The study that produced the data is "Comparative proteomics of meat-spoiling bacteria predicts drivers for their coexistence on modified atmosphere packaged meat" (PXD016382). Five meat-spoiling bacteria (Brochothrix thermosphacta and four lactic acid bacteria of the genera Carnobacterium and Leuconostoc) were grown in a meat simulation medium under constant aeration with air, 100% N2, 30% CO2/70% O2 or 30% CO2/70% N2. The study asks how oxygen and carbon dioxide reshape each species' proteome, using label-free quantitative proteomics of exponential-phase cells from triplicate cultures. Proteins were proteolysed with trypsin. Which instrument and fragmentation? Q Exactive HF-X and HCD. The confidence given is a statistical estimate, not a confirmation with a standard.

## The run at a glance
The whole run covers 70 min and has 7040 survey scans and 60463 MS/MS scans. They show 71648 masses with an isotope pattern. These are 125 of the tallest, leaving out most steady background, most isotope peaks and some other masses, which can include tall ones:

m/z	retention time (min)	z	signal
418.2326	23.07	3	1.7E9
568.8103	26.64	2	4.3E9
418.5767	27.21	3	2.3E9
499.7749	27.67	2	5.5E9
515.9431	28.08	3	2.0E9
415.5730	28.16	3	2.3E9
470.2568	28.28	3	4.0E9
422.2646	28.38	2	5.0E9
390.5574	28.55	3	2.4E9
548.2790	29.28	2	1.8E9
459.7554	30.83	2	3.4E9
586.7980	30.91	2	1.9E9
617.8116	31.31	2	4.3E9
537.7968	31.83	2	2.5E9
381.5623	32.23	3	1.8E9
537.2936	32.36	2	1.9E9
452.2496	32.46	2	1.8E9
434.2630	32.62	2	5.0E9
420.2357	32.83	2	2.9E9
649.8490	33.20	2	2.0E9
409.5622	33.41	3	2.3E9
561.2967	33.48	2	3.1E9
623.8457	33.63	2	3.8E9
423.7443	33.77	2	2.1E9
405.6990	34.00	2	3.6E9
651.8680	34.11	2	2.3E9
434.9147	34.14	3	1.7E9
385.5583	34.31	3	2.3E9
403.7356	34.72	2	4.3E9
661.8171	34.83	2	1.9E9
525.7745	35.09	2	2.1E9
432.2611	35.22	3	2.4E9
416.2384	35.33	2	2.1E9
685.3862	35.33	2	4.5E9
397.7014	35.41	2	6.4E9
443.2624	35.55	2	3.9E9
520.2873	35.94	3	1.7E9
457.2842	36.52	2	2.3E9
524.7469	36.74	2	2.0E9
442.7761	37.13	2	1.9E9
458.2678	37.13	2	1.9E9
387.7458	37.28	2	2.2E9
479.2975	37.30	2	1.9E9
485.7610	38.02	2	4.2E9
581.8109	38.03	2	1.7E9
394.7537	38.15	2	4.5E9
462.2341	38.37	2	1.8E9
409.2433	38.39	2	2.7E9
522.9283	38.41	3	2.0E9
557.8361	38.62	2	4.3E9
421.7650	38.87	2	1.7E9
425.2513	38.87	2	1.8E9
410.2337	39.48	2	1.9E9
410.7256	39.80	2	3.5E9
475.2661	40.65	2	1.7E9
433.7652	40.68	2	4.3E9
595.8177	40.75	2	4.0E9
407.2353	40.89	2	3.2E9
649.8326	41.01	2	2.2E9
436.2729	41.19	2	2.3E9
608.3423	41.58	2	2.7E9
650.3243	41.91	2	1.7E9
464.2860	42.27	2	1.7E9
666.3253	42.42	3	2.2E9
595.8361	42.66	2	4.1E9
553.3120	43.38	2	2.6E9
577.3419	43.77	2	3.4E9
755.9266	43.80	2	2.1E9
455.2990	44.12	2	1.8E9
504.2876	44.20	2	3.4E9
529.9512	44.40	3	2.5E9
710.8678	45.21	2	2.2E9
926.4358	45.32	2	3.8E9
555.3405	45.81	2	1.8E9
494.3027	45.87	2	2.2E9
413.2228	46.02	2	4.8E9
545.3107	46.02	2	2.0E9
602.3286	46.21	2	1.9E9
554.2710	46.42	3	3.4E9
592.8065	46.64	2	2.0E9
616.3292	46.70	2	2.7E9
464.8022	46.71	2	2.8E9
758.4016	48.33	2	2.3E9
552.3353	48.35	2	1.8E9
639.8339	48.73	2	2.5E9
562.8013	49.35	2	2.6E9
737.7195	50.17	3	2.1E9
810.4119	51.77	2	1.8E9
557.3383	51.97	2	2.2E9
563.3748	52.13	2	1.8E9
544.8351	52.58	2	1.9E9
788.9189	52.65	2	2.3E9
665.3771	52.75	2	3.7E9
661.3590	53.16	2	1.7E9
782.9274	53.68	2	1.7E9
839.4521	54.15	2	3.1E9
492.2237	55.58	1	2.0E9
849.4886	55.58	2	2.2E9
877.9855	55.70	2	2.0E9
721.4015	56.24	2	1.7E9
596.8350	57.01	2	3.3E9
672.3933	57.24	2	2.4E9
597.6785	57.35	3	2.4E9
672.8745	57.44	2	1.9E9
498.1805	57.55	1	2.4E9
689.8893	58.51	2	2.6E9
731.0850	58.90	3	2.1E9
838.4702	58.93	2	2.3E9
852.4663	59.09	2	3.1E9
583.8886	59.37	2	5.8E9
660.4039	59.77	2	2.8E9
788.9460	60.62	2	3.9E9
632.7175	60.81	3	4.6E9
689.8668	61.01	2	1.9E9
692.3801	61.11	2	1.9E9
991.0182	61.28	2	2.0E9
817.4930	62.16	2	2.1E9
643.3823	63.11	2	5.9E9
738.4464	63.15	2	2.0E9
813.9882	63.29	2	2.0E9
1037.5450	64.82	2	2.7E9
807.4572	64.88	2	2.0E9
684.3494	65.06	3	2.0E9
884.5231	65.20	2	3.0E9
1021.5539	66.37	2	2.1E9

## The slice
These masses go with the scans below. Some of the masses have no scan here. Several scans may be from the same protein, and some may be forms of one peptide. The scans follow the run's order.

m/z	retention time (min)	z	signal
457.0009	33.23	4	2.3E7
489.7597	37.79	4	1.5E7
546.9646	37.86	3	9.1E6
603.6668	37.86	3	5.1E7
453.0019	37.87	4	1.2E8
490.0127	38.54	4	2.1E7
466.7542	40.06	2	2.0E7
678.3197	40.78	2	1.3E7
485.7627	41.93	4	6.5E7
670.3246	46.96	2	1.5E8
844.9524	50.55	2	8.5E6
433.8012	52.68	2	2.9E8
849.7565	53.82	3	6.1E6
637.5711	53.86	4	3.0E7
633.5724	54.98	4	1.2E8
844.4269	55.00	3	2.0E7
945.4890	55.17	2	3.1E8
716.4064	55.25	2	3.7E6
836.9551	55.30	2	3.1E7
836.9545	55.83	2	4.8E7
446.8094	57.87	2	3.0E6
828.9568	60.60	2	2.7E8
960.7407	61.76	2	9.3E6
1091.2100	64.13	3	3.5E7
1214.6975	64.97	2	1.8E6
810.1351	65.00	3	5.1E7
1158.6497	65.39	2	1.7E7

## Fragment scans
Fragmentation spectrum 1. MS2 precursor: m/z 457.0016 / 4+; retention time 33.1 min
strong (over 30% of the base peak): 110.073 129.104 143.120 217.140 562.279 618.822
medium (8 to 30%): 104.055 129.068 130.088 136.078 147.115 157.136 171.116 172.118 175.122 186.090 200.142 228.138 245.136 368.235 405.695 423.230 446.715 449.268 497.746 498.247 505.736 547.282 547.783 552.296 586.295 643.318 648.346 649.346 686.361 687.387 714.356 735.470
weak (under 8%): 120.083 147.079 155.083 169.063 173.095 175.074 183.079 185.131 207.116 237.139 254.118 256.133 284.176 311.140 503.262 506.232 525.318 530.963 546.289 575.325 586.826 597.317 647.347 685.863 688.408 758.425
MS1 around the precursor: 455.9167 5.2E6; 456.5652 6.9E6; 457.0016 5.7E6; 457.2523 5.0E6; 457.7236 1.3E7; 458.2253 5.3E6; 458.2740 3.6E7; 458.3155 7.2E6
Peptide matches: {"GIGQVHVM[Oxidation]DHPLIQHK": "90%"}
Peak identities: {"a2": 143.120, "y1-H2O": 129.104, "imm(H)": 110.073, "y1": 147.115, "y14³⁺": 552.296, "imm(M)": 104.055, "y6²⁺": 368.235, "y1-NH3": 130.088, "a3": 200.142, "b2": 171.116, "b3": 228.138, "y11²⁺+i": 686.361, "y11²⁺": 685.863, "y2": 284.176, "y4": 525.318}
Probably mixed in: EAAGYFEK/2 at m/z 457.72, with y3 423.230, y4 586.295, y5 643.318, y6 714.356

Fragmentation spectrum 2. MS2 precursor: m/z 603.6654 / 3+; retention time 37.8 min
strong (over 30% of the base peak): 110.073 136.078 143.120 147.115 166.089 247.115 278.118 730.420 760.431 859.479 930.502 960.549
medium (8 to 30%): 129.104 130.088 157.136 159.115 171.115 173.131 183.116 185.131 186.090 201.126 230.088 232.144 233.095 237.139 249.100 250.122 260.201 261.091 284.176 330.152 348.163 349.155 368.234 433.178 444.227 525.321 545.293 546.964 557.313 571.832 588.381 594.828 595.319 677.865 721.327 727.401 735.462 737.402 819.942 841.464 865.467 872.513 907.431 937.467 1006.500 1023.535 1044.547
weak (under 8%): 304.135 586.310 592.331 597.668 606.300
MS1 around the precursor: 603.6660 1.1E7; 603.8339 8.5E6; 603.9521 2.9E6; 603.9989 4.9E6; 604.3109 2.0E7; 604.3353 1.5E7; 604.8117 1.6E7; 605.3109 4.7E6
Compared with scan 1, this peptide measures about 16.00 Da lighter. The peaks in common include that scan's b2, y1, y2, y4 and y6²⁺. Shifted by that mass, divided by the ion's charge: scan 1's y11²⁺ to 677.865, y14³⁺ to 546.964.
Peptide matches: {"GIGQVHVMDHPLIQHK": "99%"}
Peak identities: {"a2": 143.120, "y1": 147.115, "imm(H)": 110.073, "y1-H2O": 129.104, "y6²⁺": 368.234, "y14²⁺": 819.942, "y6": 735.462, "b2": 171.115, "y1-NH3": 130.088, "y11²⁺": 677.865, "y14³⁺": 546.964, "y2": 284.176, "y12²⁺": 727.401, "y4": 525.321, "b9": 937.467, "b6": 592.331, "prec-H2O³⁺": 597.668}
Probably mixed in: VM[Oxidation]TVGDTQLVK/2 at m/z 603.83, with b2 247.115, b3 348.163, y5 588.381, y7 760.431, y9 960.549

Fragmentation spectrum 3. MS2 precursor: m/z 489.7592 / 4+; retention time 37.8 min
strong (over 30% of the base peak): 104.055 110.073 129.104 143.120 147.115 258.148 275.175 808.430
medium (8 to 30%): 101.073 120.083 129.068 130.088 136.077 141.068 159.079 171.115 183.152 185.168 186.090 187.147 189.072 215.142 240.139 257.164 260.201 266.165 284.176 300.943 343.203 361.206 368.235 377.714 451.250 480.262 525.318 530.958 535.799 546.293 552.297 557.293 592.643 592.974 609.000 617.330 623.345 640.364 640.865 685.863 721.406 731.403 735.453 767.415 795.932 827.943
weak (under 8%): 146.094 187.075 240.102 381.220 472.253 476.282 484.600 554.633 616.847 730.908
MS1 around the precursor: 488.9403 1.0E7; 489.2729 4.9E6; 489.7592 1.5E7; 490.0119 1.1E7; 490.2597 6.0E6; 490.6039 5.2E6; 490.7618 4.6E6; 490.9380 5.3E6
Relative to scan 1, the neutral mass is about 131.03 Da heavier. The peaks in common include that scan's y1, y2, y4, y6²⁺, y11²⁺ and y14³⁺.
Peptide matches: {"MGIGQVHVM[Oxidation]DHPLIQHK": "99%"}
Peak identities: {"imm(M)": 104.055, "imm(H)": 110.073, "y1": 147.115, "y1-H2O": 129.104, "y6²⁺": 368.235, "imm(Q)": 101.073, "y14³⁺": 552.297, "y1-NH3": 130.088, "b2": 189.072, "y16³⁺": 609.000, "y11²⁺": 685.863, "y6": 735.453, "y14²⁺": 827.943, "y2": 284.176, "y2-H2O": 266.165, "y10²⁺": 617.330, "y4": 525.318}

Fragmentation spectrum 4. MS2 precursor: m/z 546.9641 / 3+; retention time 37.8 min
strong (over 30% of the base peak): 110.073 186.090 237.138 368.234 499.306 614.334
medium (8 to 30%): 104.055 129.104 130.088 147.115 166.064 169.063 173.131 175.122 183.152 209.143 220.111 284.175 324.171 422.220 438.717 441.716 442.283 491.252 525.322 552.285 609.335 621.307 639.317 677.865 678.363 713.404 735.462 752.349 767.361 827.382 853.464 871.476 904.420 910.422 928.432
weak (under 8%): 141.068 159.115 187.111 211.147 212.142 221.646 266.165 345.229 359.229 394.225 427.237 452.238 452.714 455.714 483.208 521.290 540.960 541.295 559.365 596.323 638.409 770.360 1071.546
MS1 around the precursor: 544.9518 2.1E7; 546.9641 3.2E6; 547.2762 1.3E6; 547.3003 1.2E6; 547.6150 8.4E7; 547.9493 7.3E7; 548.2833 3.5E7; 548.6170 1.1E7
Relative to scan 2, the neutral mass is about 170.10 Da lighter. Recurring here: that scan's y1, y2, y4, y6, y6²⁺ and y11²⁺. Moved by the same mass: that scan's b6 to 422.220 (b4 here), b9 to 767.361 (b7 here).
Peptide matches: {"GQVHVMDHPLIQHK": "99%"}
Peak identities: {"imm(H)": 110.073, "b2": 186.090, "y6²⁺": 368.234, "y6": 735.462, "imm(M)": 104.055, "y1-H2O": 129.104, "b12²⁺": 678.363, "y4": 525.322, "y11²⁺": 677.865, "y1": 147.115, "b7": 767.361, "b2-NH3": 169.063, "y2": 284.175, "b8": 904.420, "y1-NH3": 130.088, "b4": 422.220, "y10²⁺": 609.335, "y5": 638.409, "HVMD internal": 483.208, "b5": 521.290, "y2-H2O": 266.165, "y3-H2O": 394.225, "prec-H2O³⁺+i": 541.295, "prec-H2O³⁺": 540.960, "b8²⁺": 452.714}
Probably mixed in: VHSVESMGTVDGPGIR/3 at m/z 547.61, with y1 175.122, b2 237.138, b3 324.171, y3 345.229, y4 442.283, y5 499.306, b5 552.285, y6 614.334, b6 639.317, y7 713.404, b7 770.360, b8 827.382, y9 871.476, b9 928.432

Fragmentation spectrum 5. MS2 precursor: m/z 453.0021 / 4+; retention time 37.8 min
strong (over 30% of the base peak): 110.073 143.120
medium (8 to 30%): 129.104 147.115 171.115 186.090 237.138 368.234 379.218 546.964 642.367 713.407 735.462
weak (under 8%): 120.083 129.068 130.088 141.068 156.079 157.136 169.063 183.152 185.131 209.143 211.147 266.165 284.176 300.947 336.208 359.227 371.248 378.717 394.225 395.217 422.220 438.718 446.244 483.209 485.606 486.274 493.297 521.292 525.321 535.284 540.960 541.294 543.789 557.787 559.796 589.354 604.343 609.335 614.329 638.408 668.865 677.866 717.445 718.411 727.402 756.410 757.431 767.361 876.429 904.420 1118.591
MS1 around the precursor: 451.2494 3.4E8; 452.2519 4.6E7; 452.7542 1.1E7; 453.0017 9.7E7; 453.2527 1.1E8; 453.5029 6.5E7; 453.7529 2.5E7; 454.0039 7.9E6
The same neutral mass as scan 2, at another charge and at about the same time. The peaks in common include scan 2's y1, y2, y4, y6, y6²⁺, y11²⁺, y12²⁺ and y14³⁺.
Peptide matches: {"GIGQVHVMDHPLIQHK": "99%"}
Peak identities: {"a2": 143.120, "imm(H)": 110.073, "GQ internal": 186.090, "y6²⁺": 368.234, "y6": 735.462, "y14³⁺": 546.964, "VH internal": 237.138, "y1": 147.115, "b2": 171.115, "y1-H2O": 129.104, "y4": 525.321, "y2": 284.176, "y11²⁺": 677.866, "PL-CO internal": 183.152, "GQVH internal": 422.220, "y1-NH3": 130.088, "y5": 638.408, "PL internal": 211.147, "VH-CO internal": 209.143, "y3-H2O": 394.225, "y10²⁺": 609.335, "HVMD internal": 483.209, "y2-H2O": 266.165, "y12²⁺": 727.402, "y9²⁺": 559.796, "PLIQH internal": 589.354, "VHV internal": 336.208, "y9": 1118.591, "y11-H2O²⁺": 668.865}

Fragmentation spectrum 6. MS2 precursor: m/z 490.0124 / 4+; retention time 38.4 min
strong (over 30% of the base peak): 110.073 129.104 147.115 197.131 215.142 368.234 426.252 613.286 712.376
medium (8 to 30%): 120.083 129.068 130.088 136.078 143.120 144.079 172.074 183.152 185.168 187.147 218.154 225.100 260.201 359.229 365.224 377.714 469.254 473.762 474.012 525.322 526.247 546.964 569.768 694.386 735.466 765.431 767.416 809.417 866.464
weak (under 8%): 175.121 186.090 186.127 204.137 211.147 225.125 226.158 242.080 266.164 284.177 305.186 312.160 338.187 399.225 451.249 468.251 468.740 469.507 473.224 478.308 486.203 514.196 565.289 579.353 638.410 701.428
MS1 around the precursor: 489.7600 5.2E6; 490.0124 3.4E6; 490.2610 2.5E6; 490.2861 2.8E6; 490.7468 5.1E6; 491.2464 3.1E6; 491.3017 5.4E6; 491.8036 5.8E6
Peptide matches: {"MGIGQVHVM[Oxidation]DHPLIQHK selected as M+1": "60%", "M[Oxidation]GIGQVHVMDHPLIQHK selected as M+1": "20%", "anything else": "20%"}
The doubt is over which residue is modified.
Peak identities for the first candidate: {"imm(H)": 110.073, "y1": 147.115, "y6²⁺": 368.234, "y1-H2O": 129.104, "y1-NH3": 130.088, "prec-CH4SO⁴⁺": 473.762, "y4": 525.322, "prec-CH4SO⁴⁺+i": 474.012, "y6": 735.466, "y5": 638.410, "y2": 284.177, "y2-H2O": 266.164}

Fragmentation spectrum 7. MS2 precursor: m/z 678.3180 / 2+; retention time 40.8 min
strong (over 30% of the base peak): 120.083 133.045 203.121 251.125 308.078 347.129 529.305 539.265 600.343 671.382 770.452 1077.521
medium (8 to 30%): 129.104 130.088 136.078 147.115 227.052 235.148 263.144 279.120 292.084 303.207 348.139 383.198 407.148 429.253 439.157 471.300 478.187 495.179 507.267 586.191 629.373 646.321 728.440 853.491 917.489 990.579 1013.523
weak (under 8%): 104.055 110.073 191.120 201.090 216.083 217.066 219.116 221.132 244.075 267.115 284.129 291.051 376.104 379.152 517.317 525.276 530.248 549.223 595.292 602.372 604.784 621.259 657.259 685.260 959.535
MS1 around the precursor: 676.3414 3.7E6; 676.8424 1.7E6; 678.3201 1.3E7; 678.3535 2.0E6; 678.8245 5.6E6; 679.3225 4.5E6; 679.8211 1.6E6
Peptide matches: {"FMC[Carbamidomethyl]M[Oxidation]VAAPEGVK": "90%"}
Peak identities: {"y7": 671.382, "y5": 529.305, "a2": 251.125, "y8": 770.452, "y10²⁺": 539.265, "y6": 600.343, "imm(C(cam))": 133.045, "C[Carbamidomethyl]M[Oxidation] internal": 308.078, "imm(F)": 120.083, "y10": 1077.521, "y9": 917.489, "b3": 439.157, "y10-CH4SO": 1013.523, "y1": 147.115, "b2": 279.120, "y3": 303.207, "y9-CH4SO": 853.491, "y1-H2O": 129.104, "C[Carbamidomethyl]M[Oxidation]V internal": 407.148, "prec-CH4SO²⁺": 646.321, "MC[Carbamidomethyl] internal": 292.084, "y10-CH4SO²⁺": 507.267, "b4": 586.191, "PEGV internal": 383.198, "y1-NH3": 130.088, "C[Carbamidomethyl]M[Oxidation]VA internal": 478.187, "y11²⁺": 604.784, "imm(M)": 104.055, "PEG internal": 284.129, "b5-CH4SO": 621.259, "b5": 685.260}

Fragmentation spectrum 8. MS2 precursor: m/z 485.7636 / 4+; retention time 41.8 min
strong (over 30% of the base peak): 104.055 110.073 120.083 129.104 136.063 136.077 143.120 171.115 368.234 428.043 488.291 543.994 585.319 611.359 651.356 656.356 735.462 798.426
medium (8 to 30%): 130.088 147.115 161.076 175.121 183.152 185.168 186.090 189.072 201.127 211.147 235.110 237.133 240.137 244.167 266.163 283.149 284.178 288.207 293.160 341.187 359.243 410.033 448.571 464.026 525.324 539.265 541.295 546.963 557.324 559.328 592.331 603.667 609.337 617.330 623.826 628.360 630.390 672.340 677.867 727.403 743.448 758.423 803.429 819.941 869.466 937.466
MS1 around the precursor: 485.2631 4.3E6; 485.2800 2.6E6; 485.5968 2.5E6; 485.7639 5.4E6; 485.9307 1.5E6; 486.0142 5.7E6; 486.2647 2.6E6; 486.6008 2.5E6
Relative to scan 3, the neutral mass is about 15.98 Da lighter. Shared peaks include scan 3's b2, y1, y2, y4, y6 and y6²⁺. Shifted by that mass, divided by the ion's charge: that scan's y10²⁺ to 609.337, y11²⁺ to 677.867, y14²⁺ to 819.941, y14³⁺ to 546.963, y16³⁺ to 603.667.
Peptide matches: {"MGIGQVHVMDHPLIQHK": "99%"}
Peak identities: {"imm(M)": 104.055, "imm(H)": 110.073, "y6²⁺": 368.234, "y1-H2O": 129.104, "y6": 735.462, "y1": 147.115, "y11²⁺": 677.867, "y14²⁺": 819.941, "y14³⁺": 546.963, "b2": 189.072, "y16³⁺": 603.667, "y4": 525.324, "y1-NH3": 130.088, "y2": 284.178, "y12²⁺": 727.403, "y10²⁺": 609.337, "a2": 161.076}

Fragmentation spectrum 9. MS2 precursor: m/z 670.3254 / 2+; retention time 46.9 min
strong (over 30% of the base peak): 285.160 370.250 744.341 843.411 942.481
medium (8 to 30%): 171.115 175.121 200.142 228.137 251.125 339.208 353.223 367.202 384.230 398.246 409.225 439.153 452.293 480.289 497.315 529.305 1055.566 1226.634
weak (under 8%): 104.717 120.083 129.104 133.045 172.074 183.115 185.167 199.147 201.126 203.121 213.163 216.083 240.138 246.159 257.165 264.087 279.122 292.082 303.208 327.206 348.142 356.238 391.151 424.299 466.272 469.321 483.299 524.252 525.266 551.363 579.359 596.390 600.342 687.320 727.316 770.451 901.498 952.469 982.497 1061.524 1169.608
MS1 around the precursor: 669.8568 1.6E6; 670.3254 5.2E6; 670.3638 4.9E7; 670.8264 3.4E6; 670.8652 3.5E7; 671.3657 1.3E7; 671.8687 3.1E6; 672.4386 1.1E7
Relative to scan 7, this peptide measures about 15.99 Da lighter. Shared peaks include scan 7's b2, b3, y3, y5, y6 and y8. Shifted by that mass: that scan's y9 to 901.498, y10 to 1061.524.
Peptide matches: {"FMC[Carbamidomethyl]MVAAPEGVK": "90%"}
Peak identities: {"y5": 529.305, "a2": 251.125, "b3": 439.153, "y8": 770.451, "y10": 1061.524, "imm(C(cam))": 133.045, "y9": 901.498, "y6": 600.342, "y1-H2O": 129.104, "imm(F)": 120.083, "b2": 279.122, "y3": 303.208}
Probably mixed in: IGNIVVGYDYAR/2 at m/z 670.36, with b2 171.115, y1 175.121, y2 246.159, b3 285.160, b4 398.246, y3 409.225, b5 497.315, y4 524.252, y5 687.320, y6 744.341, y7 843.411, y8 942.481, y9 1055.566, y10 1169.608, y11 1226.634

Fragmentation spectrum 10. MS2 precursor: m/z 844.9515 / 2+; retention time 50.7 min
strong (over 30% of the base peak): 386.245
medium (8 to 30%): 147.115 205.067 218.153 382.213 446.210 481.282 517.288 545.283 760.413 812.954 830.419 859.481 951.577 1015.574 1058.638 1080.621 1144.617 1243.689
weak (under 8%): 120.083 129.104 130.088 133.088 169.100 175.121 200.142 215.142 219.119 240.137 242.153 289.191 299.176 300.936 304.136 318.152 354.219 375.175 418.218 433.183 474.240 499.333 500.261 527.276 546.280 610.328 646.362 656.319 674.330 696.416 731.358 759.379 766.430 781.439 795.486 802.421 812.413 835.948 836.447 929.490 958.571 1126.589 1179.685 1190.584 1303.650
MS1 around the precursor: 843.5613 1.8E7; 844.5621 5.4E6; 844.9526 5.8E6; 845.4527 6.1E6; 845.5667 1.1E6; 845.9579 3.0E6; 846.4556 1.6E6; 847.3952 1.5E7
Peptide matches: {"AGLGM[Oxidation]VEGVVNM[Oxidation]IPAAK": "99%"}
Peak identities: {"y4": 386.245, "y11": 1144.617, "y10": 1015.574, "y8": 859.481, "b5-CH4SO": 382.213, "y7": 760.413, "a6": 517.288, "b6-CH4SO": 481.282, "b5": 446.210, "y12": 1243.689, "y2": 218.153, "b6": 545.283, "y11-CH4SO": 1080.621, "GM[Oxidation] internal": 205.067, "y1": 147.115, "b9": 830.419, "prec-CH4SO²⁺": 812.954, "y10-CH4SO": 951.577, "PAA internal": 240.137, "b7": 674.330, "y5": 499.333, "a5": 418.218, "b7-CH4SO": 610.328, "y1-H2O": 129.104, "y8-CH4SO": 795.486, "b4": 299.176, "b6-H2O": 527.276, "GM[Oxidation]V internal": 304.136, "y6": 646.362, "NM[Oxidation]I internal": 375.175, "y3": 289.191, "y7-CH4SO": 696.416, "LGM[Oxidation] internal": 318.152, "y12-CH4SO": 1179.685, "prec-H2O²⁺+i": 836.447, "b13": 1303.650, "GM[Oxidation]VE internal": 433.183, "b10": 929.490, "a9": 802.421, "b9-H2O": 812.413, "b3": 242.153, "prec-H2O²⁺": 835.948, "y2-H2O": 200.142, "b7-H2O": 656.319, "y1-NH3": 130.088, "PA internal": 169.100}

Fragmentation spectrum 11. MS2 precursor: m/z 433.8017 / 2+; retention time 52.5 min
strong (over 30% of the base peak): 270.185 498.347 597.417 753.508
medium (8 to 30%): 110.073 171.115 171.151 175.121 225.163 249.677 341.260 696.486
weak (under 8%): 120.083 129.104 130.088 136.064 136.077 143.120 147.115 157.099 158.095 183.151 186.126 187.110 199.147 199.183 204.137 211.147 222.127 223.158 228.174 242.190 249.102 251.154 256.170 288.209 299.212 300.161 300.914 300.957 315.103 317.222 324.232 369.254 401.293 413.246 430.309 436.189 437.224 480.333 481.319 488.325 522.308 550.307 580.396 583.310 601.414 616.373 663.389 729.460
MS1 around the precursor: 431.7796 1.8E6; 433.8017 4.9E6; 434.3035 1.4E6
Peptide matches: {"LGVVPILR": "99%"}
Peak identities: {"y4": 498.347, "b3": 270.185, "y7": 753.508, "y5": 597.417, "y4²⁺": 249.677, "b2": 171.115, "y6": 696.486, "y1": 175.121, "VV-CO internal": 171.151, "a4": 341.260, "y4-NH3": 481.319, "GV-CO internal": 129.104, "a2": 143.120, "VV internal": 199.147, "PI internal": 211.147, "GVV internal": 256.170, "b4": 369.254, "PIL internal": 324.232, "y2": 288.209, "PI-CO internal": 183.151, "y3": 401.293, "a3": 242.190, "y5²⁺": 299.212, "GV internal": 157.099, "y4-H2O": 480.333, "y1-NH3": 158.095}

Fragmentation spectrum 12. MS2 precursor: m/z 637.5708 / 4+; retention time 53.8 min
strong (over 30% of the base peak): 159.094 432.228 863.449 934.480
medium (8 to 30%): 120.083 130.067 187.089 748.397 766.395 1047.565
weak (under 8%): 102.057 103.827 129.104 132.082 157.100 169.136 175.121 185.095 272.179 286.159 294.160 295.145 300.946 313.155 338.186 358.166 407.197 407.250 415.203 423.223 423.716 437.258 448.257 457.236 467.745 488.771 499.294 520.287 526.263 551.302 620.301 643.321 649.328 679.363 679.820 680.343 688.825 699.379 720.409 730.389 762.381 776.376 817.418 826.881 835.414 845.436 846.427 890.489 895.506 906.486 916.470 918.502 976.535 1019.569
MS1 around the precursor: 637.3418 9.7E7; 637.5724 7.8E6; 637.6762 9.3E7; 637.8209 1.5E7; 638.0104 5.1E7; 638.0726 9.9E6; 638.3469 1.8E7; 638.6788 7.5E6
Peptide matches: {"VGHIGM[Oxidation]YRDETTFEPVEYFIK": "90%"}
Peak identities: {"imm(F)": 120.083, "y7": 895.506, "b12-H2O²⁺": 679.820, "y7²⁺": 448.257, "imm(E)": 102.057, "a2": 129.104, "b2": 157.100, "b12²⁺": 688.825, "b3": 294.160, "y5": 699.379, "b14²⁺": 826.881, "b4": 407.250}

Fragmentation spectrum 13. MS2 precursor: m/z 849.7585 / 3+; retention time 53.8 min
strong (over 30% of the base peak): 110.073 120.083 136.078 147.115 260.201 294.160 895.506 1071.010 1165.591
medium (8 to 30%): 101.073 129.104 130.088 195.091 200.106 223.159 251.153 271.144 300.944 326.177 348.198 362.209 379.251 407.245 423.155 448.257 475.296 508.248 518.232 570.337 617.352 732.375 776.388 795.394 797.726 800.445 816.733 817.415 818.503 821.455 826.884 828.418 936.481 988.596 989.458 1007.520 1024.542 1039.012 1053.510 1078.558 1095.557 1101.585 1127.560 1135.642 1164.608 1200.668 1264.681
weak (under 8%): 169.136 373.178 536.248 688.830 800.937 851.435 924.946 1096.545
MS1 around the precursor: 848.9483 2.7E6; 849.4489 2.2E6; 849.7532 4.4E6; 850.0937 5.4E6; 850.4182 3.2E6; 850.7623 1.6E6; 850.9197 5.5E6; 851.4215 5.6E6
The same neutral mass as scan 12, at another charge and at about the same time. The peaks in common include scan 12's b3, b4, b12²⁺, b14²⁺, y7 and y7²⁺.
Peptide matches: {"VGHIGM[Oxidation]YRDETTFEPVEYFIK": "90%"}
Peak identities: {"b3": 294.160, "imm(Y)": 136.078, "y17²⁺": 1071.010, "imm(H)": 110.073, "y7": 895.506, "y1": 147.115, "imm(F)": 120.083, "y2": 260.201, "b14²⁺": 826.884, "y8-NH3": 1007.520, "y19³⁺": 797.726, "y18²⁺": 1127.560, "a2": 129.104, "y17-CH4SO²⁺": 1039.012, "b4": 407.245, "EPV internal": 326.177, "a4": 379.251, "y1-NH3": 130.088, "y18-CH4SO²⁺": 1095.557, "y4": 570.337, "y7²⁺": 448.257, "GH internal": 195.091, "HI-CO internal": 223.159, "y20³⁺": 816.733, "HI internal": 251.153, "y8": 1024.542, "b16²⁺": 924.946, "b12²⁺": 688.830}

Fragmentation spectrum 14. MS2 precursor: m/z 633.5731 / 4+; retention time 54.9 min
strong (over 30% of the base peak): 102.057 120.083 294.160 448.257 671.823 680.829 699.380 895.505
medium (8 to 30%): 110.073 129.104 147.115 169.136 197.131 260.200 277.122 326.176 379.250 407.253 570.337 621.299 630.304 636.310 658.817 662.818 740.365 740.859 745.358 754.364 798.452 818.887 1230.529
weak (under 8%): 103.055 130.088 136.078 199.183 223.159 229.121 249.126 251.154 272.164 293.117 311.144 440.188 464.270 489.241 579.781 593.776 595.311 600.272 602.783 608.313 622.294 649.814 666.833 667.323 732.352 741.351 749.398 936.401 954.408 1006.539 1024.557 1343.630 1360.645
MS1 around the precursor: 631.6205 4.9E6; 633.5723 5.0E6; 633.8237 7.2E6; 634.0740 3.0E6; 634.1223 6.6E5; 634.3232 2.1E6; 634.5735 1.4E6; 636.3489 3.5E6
Compared with scan 13, the neutral mass is about 15.99 Da lighter. Recurring here: that scan's b3, y1, y2, y4, y7, y7²⁺ and y8. Shifted by that mass, divided by the ion's charge: scan 13's b12²⁺ to 680.829, b14²⁺ to 818.887.
Peptide matches: {"VGHIGMYRDETTFEPVEYFIK": "99%"}
Peak identities: {"imm(F)": 120.083, "y7": 895.505, "y7²⁺": 448.257, "b12-H2O²⁺": 671.823, "b3": 294.160, "b12²⁺": 680.829, "y5": 699.380, "imm(E)": 102.057, "PV-CO internal": 169.136, "b14²⁺": 818.887, "y6": 798.452, "imm(H)": 110.073, "b11²⁺": 630.304, "y1": 147.115, "y4": 570.337, "b13²⁺": 754.364, "b13-H2O²⁺": 745.358, "PVEYF internal": 636.310, "EPV internal": 326.176, "PV internal": 197.131, "a2": 129.104, "y2": 260.200, "FE internal": 277.122, "b11-H2O²⁺": 621.299, "b7-H2O": 740.365, "EYF internal": 440.188, "PVEY internal": 489.241, "y1-NH3": 130.088, "y8-H2O": 1006.539, "b10²⁺": 579.781, "b12-NH3": 1343.630, "PVEYFI internal": 749.398, "EY internal": 293.117, "YF internal": 311.144, "imm(Y)": 136.078, "VE internal": 229.121, "HI internal": 251.154, "HI-CO internal": 223.159, "y8": 1024.557, "b5": 464.270, "b12": 1360.645, "TF internal": 249.126, "b6": 595.311}

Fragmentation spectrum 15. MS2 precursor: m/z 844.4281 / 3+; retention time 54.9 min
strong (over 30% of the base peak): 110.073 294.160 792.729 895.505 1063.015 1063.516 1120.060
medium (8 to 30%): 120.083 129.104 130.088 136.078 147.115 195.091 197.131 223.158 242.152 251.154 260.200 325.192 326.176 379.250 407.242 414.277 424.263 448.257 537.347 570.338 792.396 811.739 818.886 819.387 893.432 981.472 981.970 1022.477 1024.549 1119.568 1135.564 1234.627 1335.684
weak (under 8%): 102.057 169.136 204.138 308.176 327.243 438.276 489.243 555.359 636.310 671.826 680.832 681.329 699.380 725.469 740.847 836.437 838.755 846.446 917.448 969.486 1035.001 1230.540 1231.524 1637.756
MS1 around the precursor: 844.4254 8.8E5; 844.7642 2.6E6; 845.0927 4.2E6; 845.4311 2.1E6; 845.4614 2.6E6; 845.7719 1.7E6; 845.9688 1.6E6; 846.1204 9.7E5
Same neutral mass as scan 14, at another charge and at about the same time. The peaks in common include scan 14's b14²⁺, y1, y2, y4, y5, y7, y7²⁺ and y8.
Peptide matches: {"VGHIGMYRDETTFEPVEYFIK": "99%"}
Peak identities: {"b3": 294.160, "y17²⁺+i": 1063.516, "imm(H)": 110.073, "y17²⁺": 1063.015, "y18²⁺+i": 1120.060, "y7": 895.505, "y19³⁺+i": 792.729, "imm(F)": 120.083, "imm(Y)": 136.078, "y1": 147.115, "b4": 407.242, "b14²⁺+i": 819.387, "y2": 260.200, "a2": 129.104, "b14²⁺": 818.886, "y19³⁺": 792.396, "EPV internal": 326.176, "a4": 379.250, "b17²⁺+i": 981.970, "y18²⁺": 1119.568, "HI-CO internal": 223.158, "y1-NH3": 130.088, "GH internal": 195.091, "HI internal": 251.154, "y4": 570.338, "b17²⁺": 981.472, "y7²⁺": 448.257, "PV internal": 197.131, "y8": 1024.549, "PVEY internal": 489.243, "y5": 699.380, "b12²⁺+i": 681.329, "GHI internal": 308.176, "PV-CO internal": 169.136, "prec-NH3³⁺": 838.755, "b12²⁺": 680.832, "PVEYF internal": 636.310, "imm(E)": 102.057, "b12-H2O²⁺": 671.826, "y3²⁺": 204.138}

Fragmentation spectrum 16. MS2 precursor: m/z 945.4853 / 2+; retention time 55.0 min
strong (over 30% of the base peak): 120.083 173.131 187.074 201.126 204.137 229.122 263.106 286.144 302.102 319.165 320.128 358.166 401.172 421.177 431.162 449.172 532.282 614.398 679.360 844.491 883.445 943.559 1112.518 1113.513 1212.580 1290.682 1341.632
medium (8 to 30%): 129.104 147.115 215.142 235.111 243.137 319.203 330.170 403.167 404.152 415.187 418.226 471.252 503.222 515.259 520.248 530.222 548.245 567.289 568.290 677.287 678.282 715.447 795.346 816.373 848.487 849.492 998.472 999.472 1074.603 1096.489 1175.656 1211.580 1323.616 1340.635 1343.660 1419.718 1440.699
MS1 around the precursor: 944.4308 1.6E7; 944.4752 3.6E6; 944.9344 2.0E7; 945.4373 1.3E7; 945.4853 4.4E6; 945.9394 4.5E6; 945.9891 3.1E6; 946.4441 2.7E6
Peptide matches: {"DLELEDTMVETPVVTAK": "99%"}
Peak identities: {"b2": 229.122, "a2": 201.126, "b3": 358.166, "y9": 943.559, "y6": 614.398, "y8": 844.491, "y12": 1290.682, "y10": 1074.603, "y3": 319.203, "y7": 715.447, "y1": 147.115, "y1-H2O": 129.104, "y13": 1419.718, "b4": 471.252, "y11": 1175.656, "b7": 816.373, "a3": 330.170}

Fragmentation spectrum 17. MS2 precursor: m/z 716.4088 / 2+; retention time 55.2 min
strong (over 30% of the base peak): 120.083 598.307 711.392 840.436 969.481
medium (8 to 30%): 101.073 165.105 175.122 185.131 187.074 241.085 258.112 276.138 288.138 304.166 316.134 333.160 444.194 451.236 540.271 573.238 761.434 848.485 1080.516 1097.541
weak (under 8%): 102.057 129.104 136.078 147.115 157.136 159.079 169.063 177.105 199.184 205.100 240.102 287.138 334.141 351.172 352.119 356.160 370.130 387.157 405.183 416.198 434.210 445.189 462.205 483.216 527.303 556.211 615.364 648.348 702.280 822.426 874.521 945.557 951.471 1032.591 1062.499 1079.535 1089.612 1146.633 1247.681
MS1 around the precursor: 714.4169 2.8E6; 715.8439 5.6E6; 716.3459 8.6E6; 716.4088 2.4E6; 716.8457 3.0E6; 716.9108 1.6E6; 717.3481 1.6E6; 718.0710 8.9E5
Peptide matches: {"LATGGSAILAMDALK": "90%"}
Peak identities: {"y7": 761.434, "b2": 185.131, "a2": 157.136, "y6": 648.348, "y8": 874.521, "y12": 1146.633, "y9": 945.557, "y13": 1247.681, "y1": 147.115, "y1-H2O": 129.104, "y10": 1032.591, "y11": 1089.612}

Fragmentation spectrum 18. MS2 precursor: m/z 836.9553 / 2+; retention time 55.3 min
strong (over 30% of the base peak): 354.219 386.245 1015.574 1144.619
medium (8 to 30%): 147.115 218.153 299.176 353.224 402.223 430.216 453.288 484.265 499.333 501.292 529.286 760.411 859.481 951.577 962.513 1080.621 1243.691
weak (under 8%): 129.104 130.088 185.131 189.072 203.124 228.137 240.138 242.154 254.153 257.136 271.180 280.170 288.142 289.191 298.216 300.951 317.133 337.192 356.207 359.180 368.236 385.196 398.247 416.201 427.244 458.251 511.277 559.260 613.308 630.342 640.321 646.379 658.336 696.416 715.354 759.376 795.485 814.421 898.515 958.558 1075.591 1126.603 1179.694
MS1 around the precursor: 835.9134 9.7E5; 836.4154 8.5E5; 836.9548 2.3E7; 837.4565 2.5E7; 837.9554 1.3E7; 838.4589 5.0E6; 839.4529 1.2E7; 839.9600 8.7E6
Compared with scan 10, the neutral mass is about 15.99 Da lighter. Shared peaks include scan 10's y3, y4, y5, y7, y8, y10, y11 and y12. Moved by the same mass: scan 10's b5 to 430.216, b6 to 529.286, b7 to 658.336, b9 to 814.421.
Peptide matches: {"AGLGMVEGVVNM[Oxidation]IPAAK": "99%"}
Peak identities: {"y4": 386.245, "y11": 1144.619, "y10": 1015.574, "y8": 859.481, "b5": 430.216, "y12": 1243.691, "y7": 760.411, "a5": 402.223, "a6": 501.292, "b4": 299.176, "y11-CH4SO": 1080.621, "y10-CH4SO": 951.577, "b6": 529.286, "IPAA internal": 353.224, "y5": 499.333, "y1": 147.115, "y2": 218.153, "y12-CH4SO": 1179.694, "GMV internal": 288.142, "y8-CH4SO": 795.485, "y9": 958.558, "b6-H2O": 511.277, "PAA internal": 240.138, "b9": 814.421, "GLGM internal": 359.180, "y3": 289.191, "y1-H2O": 129.104, "b8": 715.354, "y3-H2O": 271.180, "b7-H2O": 640.321, "y7-CH4SO": 696.416, "GLG internal": 228.137, "b7": 658.336, "y11-H2O": 1126.603, "y1-NH3": 130.088, "y4-H2O": 368.236, "GM internal": 189.072, "b3": 242.154}

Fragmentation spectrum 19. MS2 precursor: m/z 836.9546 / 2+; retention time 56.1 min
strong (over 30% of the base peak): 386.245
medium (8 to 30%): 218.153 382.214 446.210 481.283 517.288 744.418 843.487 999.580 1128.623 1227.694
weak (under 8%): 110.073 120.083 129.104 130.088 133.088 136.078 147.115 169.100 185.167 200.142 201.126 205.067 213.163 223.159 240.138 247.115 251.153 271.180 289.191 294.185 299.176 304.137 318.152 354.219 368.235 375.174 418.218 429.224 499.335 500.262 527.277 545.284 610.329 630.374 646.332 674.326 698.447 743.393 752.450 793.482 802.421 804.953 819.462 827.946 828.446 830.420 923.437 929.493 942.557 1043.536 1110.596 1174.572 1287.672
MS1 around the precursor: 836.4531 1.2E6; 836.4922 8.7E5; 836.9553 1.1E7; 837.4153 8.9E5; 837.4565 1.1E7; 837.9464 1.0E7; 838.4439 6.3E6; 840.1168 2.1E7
Same precursor as scan 18. A modification may sit on another residue here, which would move the fragments between the two sites. Shared peaks include that scan's b4, y1, y2, y3, y4 and y5.
Peptide matches: {"AGLGM[Oxidation]VEGVVNMIPAAK": "99%"}
Peak identities: {"y4": 386.245, "y11": 1128.623, "y10": 999.580, "y8": 843.487, "y12": 1227.694, "b5-CH4SO": 382.214, "b6-CH4SO": 481.283, "a6": 517.288, "y7": 744.418, "b5": 446.210, "y2": 218.153, "PAA internal": 240.138, "y5": 499.335, "GM[Oxidation] internal": 205.067, "y1": 147.115, "b6": 545.284, "b9": 830.420, "y1-H2O": 129.104, "b4": 299.176, "b7-CH4SO": 610.329, "b7": 674.326, "b12": 1174.572, "prec-CH4SO²⁺": 804.953, "a5": 418.218, "GM[Oxidation]V internal": 304.137, "y3": 289.191, "prec-NH3²⁺": 828.446, "y4-H2O": 368.235, "LGM[Oxidation] internal": 318.152, "y9": 942.557, "b13": 1287.672, "PA internal": 169.100, "y6": 630.374, "GLGM[Oxidation] internal": 375.174, "b11": 1043.536, "prec-H2O²⁺": 827.946, "b10": 929.493, "b6-H2O": 527.277, "y2-NH3": 201.126, "M[Oxidation]V internal": 247.115, "a9": 802.421, "y1-NH3": 130.088, "a7": 646.332, "y2-H2O": 200.142, "y3-H2O": 271.180}

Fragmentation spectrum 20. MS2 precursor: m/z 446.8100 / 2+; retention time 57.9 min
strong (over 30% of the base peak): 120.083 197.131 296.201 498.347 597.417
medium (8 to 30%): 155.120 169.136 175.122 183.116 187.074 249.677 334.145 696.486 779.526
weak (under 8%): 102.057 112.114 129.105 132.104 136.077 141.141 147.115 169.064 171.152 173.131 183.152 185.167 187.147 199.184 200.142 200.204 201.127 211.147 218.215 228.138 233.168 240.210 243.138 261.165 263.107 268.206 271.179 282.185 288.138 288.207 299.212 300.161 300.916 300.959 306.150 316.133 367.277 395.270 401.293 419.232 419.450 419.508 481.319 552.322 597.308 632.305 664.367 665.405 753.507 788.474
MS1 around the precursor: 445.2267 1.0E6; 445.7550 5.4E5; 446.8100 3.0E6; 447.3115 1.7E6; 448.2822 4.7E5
Against scan 11, this peptide measures about 26.02 Da heavier. Recurring here: scan 11's y2, y3, y4, y4²⁺, y5, y5²⁺, y6 and y7. Shifted by that mass: that scan's b2 to 197.131, b3 to 296.201, b4 to 395.270.
Peptide matches: {"[Delta:H(2)C(2)]-LGVVPILR": "85%", "anything else": "15%"}
Peak identities: {"y4": 498.347, "b2": 197.131, "b3": 296.201, "y5": 597.417, "y6": 696.486, "a2": 169.136, "y1": 175.122, "y4²⁺": 249.677, "a3": 268.206, "y4-NH3": 481.319, "a4": 367.277, "y2-NH3": 271.179, "a1": 112.114, "y7": 753.507, "y2": 288.207, "y3": 401.293, "PI internal": 211.147, "y5²⁺": 299.212, "PI-CO internal": 183.152, "b4": 395.270}

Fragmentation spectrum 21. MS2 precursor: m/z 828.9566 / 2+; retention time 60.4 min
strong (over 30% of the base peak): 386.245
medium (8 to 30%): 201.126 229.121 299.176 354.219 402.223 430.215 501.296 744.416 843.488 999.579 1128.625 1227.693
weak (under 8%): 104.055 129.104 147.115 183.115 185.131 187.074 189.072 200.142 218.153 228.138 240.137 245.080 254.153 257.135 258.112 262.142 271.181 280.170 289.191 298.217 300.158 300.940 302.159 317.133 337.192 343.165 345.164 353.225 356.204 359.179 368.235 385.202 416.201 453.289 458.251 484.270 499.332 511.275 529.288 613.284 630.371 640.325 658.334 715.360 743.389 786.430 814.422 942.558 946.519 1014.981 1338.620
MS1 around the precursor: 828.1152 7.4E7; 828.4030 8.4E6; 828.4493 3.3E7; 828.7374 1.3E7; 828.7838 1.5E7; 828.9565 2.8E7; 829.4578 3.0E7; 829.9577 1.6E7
Compared with scan 19, the neutral mass is about 16.00 Da lighter. The peaks in common include scan 19's y5, y6, y7, y8, y9, y10, y11 and y12. Shifted by that mass: that scan's b5 to 430.215, b6 to 529.288, b7 to 658.334, b9 to 814.422.
Peptide matches: {"AGLGMVEGVVNMIPAAK": "99%"}
Peak identities: {"y4": 386.245, "y11": 1128.625, "y10": 999.579, "y8": 843.488, "y12": 1227.693, "b5": 430.215, "y7": 744.416, "b4": 299.176, "a5": 402.223, "VE internal": 229.121, "a6": 501.296, "y2-NH3": 201.126, "y5": 499.332, "y2": 218.153, "PAA internal": 240.137, "y2-H2O": 200.142, "b6": 529.288, "y1": 147.115, "IPAA internal": 353.225, "GLG internal": 228.138, "NMI internal": 359.179, "b9": 814.422, "EG internal": 187.074, "b8": 715.360, "y1-H2O": 129.104, "VNMI internal": 458.251, "y9": 942.558, "y3-H2O": 271.181, "GM internal": 189.072, "y3": 289.191, "y4-H2O": 368.235, "a9": 786.430, "LGM internal": 302.159, "imm(M)": 104.055, "b7": 658.334, "VNM internal": 345.164, "b6-H2O": 511.275, "b7-H2O": 640.325, "y6": 630.371}

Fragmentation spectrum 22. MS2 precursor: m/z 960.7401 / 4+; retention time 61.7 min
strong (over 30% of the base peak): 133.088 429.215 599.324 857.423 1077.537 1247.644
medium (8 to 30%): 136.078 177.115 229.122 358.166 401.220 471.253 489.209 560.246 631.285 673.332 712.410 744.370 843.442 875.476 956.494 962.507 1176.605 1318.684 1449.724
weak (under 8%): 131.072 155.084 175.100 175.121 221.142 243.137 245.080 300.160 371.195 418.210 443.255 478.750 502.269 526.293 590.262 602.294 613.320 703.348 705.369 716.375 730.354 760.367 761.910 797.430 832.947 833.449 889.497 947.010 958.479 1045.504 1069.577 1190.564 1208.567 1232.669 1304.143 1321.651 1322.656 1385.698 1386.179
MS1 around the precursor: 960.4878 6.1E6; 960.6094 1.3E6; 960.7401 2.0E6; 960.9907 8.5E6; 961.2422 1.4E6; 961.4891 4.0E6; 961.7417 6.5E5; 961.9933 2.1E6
Peptide matches: {"ALQEKHPDVDIYIAALDEGLNEDGYIVPGLGDAGDR selected as M+1": "85%", "ALQEKHPDVDIYIAALDEGLN[Deamidated]EDGYIVPGLGDAGDR": "5%"}
Either deamidation, or the instrument picked a heavier isotope.
Peak identities for the first candidate: {"y9": 857.423, "y9²⁺": 429.215, "LDE internal": 358.166, "imm(Y)": 136.078, "y10": 956.494, "y6": 590.262, "y11": 1069.577, "y1": 175.121, "b15²⁺+i": 833.449, "y4": 418.210, "b15²⁺": 832.947, "b13²⁺": 761.910, "b12²⁺": 705.369, "y8": 760.367, "b14²⁺": 797.430, "y10²⁺": 478.750, "y11-H2O²⁺": 526.293, "LQE internal": 371.195, "b24²⁺": 1304.143, "b16²⁺": 889.497, "y7": 703.348, "ALD internal": 300.160, "b17²⁺": 947.010}

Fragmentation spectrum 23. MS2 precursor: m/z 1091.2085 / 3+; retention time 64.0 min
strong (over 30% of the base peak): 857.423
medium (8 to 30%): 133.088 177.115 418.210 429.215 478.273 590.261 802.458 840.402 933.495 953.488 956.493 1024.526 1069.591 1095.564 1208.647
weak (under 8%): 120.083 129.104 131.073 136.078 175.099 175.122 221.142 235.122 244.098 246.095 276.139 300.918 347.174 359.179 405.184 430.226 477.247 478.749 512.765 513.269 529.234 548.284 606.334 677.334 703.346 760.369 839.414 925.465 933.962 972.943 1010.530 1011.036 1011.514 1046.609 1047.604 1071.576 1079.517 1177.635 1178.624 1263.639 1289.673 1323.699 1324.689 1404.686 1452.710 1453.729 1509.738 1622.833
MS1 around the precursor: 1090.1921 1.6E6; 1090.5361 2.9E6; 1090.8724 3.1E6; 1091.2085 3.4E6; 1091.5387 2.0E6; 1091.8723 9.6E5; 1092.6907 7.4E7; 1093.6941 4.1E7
Peptide matches: {"HPDVDIYIAALDEGLNEDGYIVPGLGDAGDR selected as M+2": "80%", "HPDVDIYIAALDEGLN[Deamidated]EDGYIVPGLGDAGDR selected as M+1": "20%"}
Either deamidation, or the instrument picked a heavier isotope.
Peak identities for the first candidate: {"y9": 857.423, "y10": 956.493, "b8": 953.488, "b10": 1095.564, "y9²⁺": 429.215, "y6": 590.261, "y4": 418.210, "b11": 1208.647, "b9": 1024.526, "b7": 840.402, "b6": 677.334, "imm(Y)": 136.078, "y1": 175.122, "y8": 760.369, "y13": 1289.673, "b10²⁺": 548.284, "b2": 235.122, "y10²⁺": 478.749, "NE internal": 244.098, "b15": 1622.833, "b9²⁺+i": 513.269, "y14": 1404.686, "y7": 703.346, "b13": 1452.710, "b9²⁺": 512.765, "y21-NH3²⁺": 1079.517, "b8²⁺": 477.247, "y9-H2O": 839.414, "y3": 347.174, "b14": 1509.738}

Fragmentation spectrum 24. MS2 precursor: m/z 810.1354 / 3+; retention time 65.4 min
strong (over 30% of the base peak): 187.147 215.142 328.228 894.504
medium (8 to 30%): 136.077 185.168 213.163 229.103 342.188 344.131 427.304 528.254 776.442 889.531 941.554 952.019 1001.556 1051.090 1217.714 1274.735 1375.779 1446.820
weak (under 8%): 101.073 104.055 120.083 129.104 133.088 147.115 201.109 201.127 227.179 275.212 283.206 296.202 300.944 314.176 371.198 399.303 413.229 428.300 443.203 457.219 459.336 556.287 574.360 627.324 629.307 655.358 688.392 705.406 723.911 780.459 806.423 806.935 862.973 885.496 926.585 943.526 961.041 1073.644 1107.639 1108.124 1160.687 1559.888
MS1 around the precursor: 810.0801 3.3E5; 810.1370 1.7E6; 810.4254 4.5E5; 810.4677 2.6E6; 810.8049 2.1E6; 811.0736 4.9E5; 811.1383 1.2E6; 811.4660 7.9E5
Peptide matches: {"TLIVVDPMLATGGSAILAMDALKK": "99%"}
Peak identities: {"b2": 215.142, "a2": 187.147, "b3": 328.228, "y18²⁺": 894.504, "IV internal": 213.163, "y14": 1375.779, "IV-CO internal": 185.168, "y19²⁺": 952.019, "y13": 1274.735, "y20²⁺": 1001.556, "y15": 1446.820, "y8": 889.531, "y21²⁺": 1051.090, "PML internal": 342.188, "PM internal": 229.103, "y7": 776.442, "DPM internal": 344.131, "y12": 1217.714, "y1-H2O": 129.104, "DPML internal": 457.219, "PMLA internal": 413.229, "y4": 459.336, "y1": 147.115, "y6": 705.406, "y16²⁺": 780.459, "y18-H2O²⁺": 885.496, "y15²⁺": 723.911, "y2": 275.212, "imm(M)": 104.055, "y10": 1073.644, "LI internal": 227.179, "PM-CO internal": 201.109, "VVD internal": 314.176, "y5": 574.360, "y22²⁺": 1107.639, "y11": 1160.687, "VDPM internal": 443.203, "y14²⁺": 688.392}

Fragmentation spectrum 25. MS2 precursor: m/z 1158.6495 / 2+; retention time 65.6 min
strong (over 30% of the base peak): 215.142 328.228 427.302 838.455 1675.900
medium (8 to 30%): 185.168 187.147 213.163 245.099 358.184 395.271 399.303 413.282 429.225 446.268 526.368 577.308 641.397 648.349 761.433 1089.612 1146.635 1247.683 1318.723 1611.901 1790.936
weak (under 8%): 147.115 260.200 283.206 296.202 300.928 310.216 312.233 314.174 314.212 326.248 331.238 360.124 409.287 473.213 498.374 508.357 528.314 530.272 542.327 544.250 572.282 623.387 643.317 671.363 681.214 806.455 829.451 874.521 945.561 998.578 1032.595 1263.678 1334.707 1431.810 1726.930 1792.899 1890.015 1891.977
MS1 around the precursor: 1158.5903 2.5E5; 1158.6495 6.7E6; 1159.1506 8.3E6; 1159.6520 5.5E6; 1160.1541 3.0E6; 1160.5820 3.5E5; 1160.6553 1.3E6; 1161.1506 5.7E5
Against scan 24, this peptide measures about 112.10 Da lighter. Shared peaks include scan 24's b2, b3 and y1. Moved by the same mass, divided by the ion's charge: scan 24's y18²⁺ to 838.455 (y17²⁺ here).
Peptide matches: {"TLIVVDPM[Oxidation]LATGGSAILAMDALK": "99%"}
Peak identities: {"b3": 328.228, "b2": 215.142, "b4": 427.302, "y17²⁺": 838.455, "y17": 1675.900, "y13": 1247.683, "y12": 1146.635, "y14": 1318.723, "a2": 187.147, "IV internal": 213.163, "y17-CH4SO": 1611.901, "b5": 526.368, "y18": 1790.936, "y6": 648.349, "a4": 399.303, "y7": 761.433, "PM[Oxidation] internal": 245.099, "b6": 641.397, "PM[Oxidation]L internal": 358.184, "PM[Oxidation]LA internal": 429.225, "y4": 446.268, "IV-CO internal": 185.168, "y5": 577.308, "y11": 1089.612, "b4-H2O": 409.287, "y15": 1431.810, "y18-CH4SO": 1726.930, "b5-H2O": 508.357, "y19": 1890.015, "y8": 874.521, "y3": 331.238, "DPM[Oxidation]L internal": 473.213, "y9": 945.561, "y17-CH4SO²⁺": 806.455, "y17-H2O²⁺": 829.451, "y3-NH3": 314.212, "a5": 498.374, "VVD internal": 314.174, "b6-H2O": 623.387, "PM[Oxidation]LAT internal": 530.272, "y10": 1032.595, "LIV internal": 326.248, "IVV internal": 312.233, "b3-H2O": 310.216, "y2": 260.200, "y1": 147.115, "b9": 998.578}

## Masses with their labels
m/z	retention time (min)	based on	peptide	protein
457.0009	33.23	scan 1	GIGQVHVM[Oxidation]DHPLIQHK	upp
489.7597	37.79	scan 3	MGIGQVHVM[Oxidation]DHPLIQHK	upp
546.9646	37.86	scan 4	GQVHVMDHPLIQHK	upp
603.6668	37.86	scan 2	GIGQVHVMDHPLIQHK	upp
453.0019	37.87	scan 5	GIGQVHVMDHPLIQHK	upp
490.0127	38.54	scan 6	MGIGQVHVM[Oxidation]DHPLIQHK selected as M+1 (uncertain)	upp, if the peptide is right
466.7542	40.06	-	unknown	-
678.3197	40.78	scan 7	FMC[Carbamidomethyl]M[Oxidation]VAAPEGVK	upp
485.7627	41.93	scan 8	MGIGQVHVMDHPLIQHK	upp
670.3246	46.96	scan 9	FMC[Carbamidomethyl]MVAAPEGVK	upp
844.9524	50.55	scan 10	AGLGM[Oxidation]VEGVVNM[Oxidation]IPAAK	upp
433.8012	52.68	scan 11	LGVVPILR	upp
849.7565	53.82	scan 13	VGHIGM[Oxidation]YRDETTFEPVEYFIK	upp
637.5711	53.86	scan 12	VGHIGM[Oxidation]YRDETTFEPVEYFIK	upp
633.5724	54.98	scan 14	VGHIGMYRDETTFEPVEYFIK	upp
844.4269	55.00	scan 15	VGHIGMYRDETTFEPVEYFIK	upp
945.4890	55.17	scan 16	DLELEDTMVETPVVTAK	upp
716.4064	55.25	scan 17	LATGGSAILAMDALK	upp
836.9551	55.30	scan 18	AGLGMVEGVVNM[Oxidation]IPAAK	upp
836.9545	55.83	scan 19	AGLGM[Oxidation]VEGVVNMIPAAK	upp
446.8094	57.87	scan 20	[Delta:H(2)C(2)]-LGVVPILR	upp
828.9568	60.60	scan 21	AGLGMVEGVVNMIPAAK	upp
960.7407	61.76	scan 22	ALQEKHPDVDIYIAALDEGLNEDGYIVPGLGDAGDR selected as M+1	upp
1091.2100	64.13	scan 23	HPDVDIYIAALDEGLNEDGYIVPGLGDAGDR selected as M+2 (uncertain)	upp
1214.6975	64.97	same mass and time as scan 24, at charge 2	TLIVVDPMLATGGSAILAMDALKK	upp
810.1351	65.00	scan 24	TLIVVDPMLATGGSAILAMDALKK	upp
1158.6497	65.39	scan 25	TLIVVDPM[Oxidation]LATGGSAILAMDALK	upp

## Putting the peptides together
- Scans 1, 2, 3, 4, 5, 7, 8, 9, 10, 11, 12, 13, 14, 15, 16, 17, 18, 19, 20, 21, 22, 23, 24 and 25: 13 peptides of Uracil phosphoribosyltransferase (upp, A0A2X0SG18). These scans cover residues 1-17, 49-65, 74-119, 128-151 and 159-206 of its 211 residues. Scan 6 may belong here too.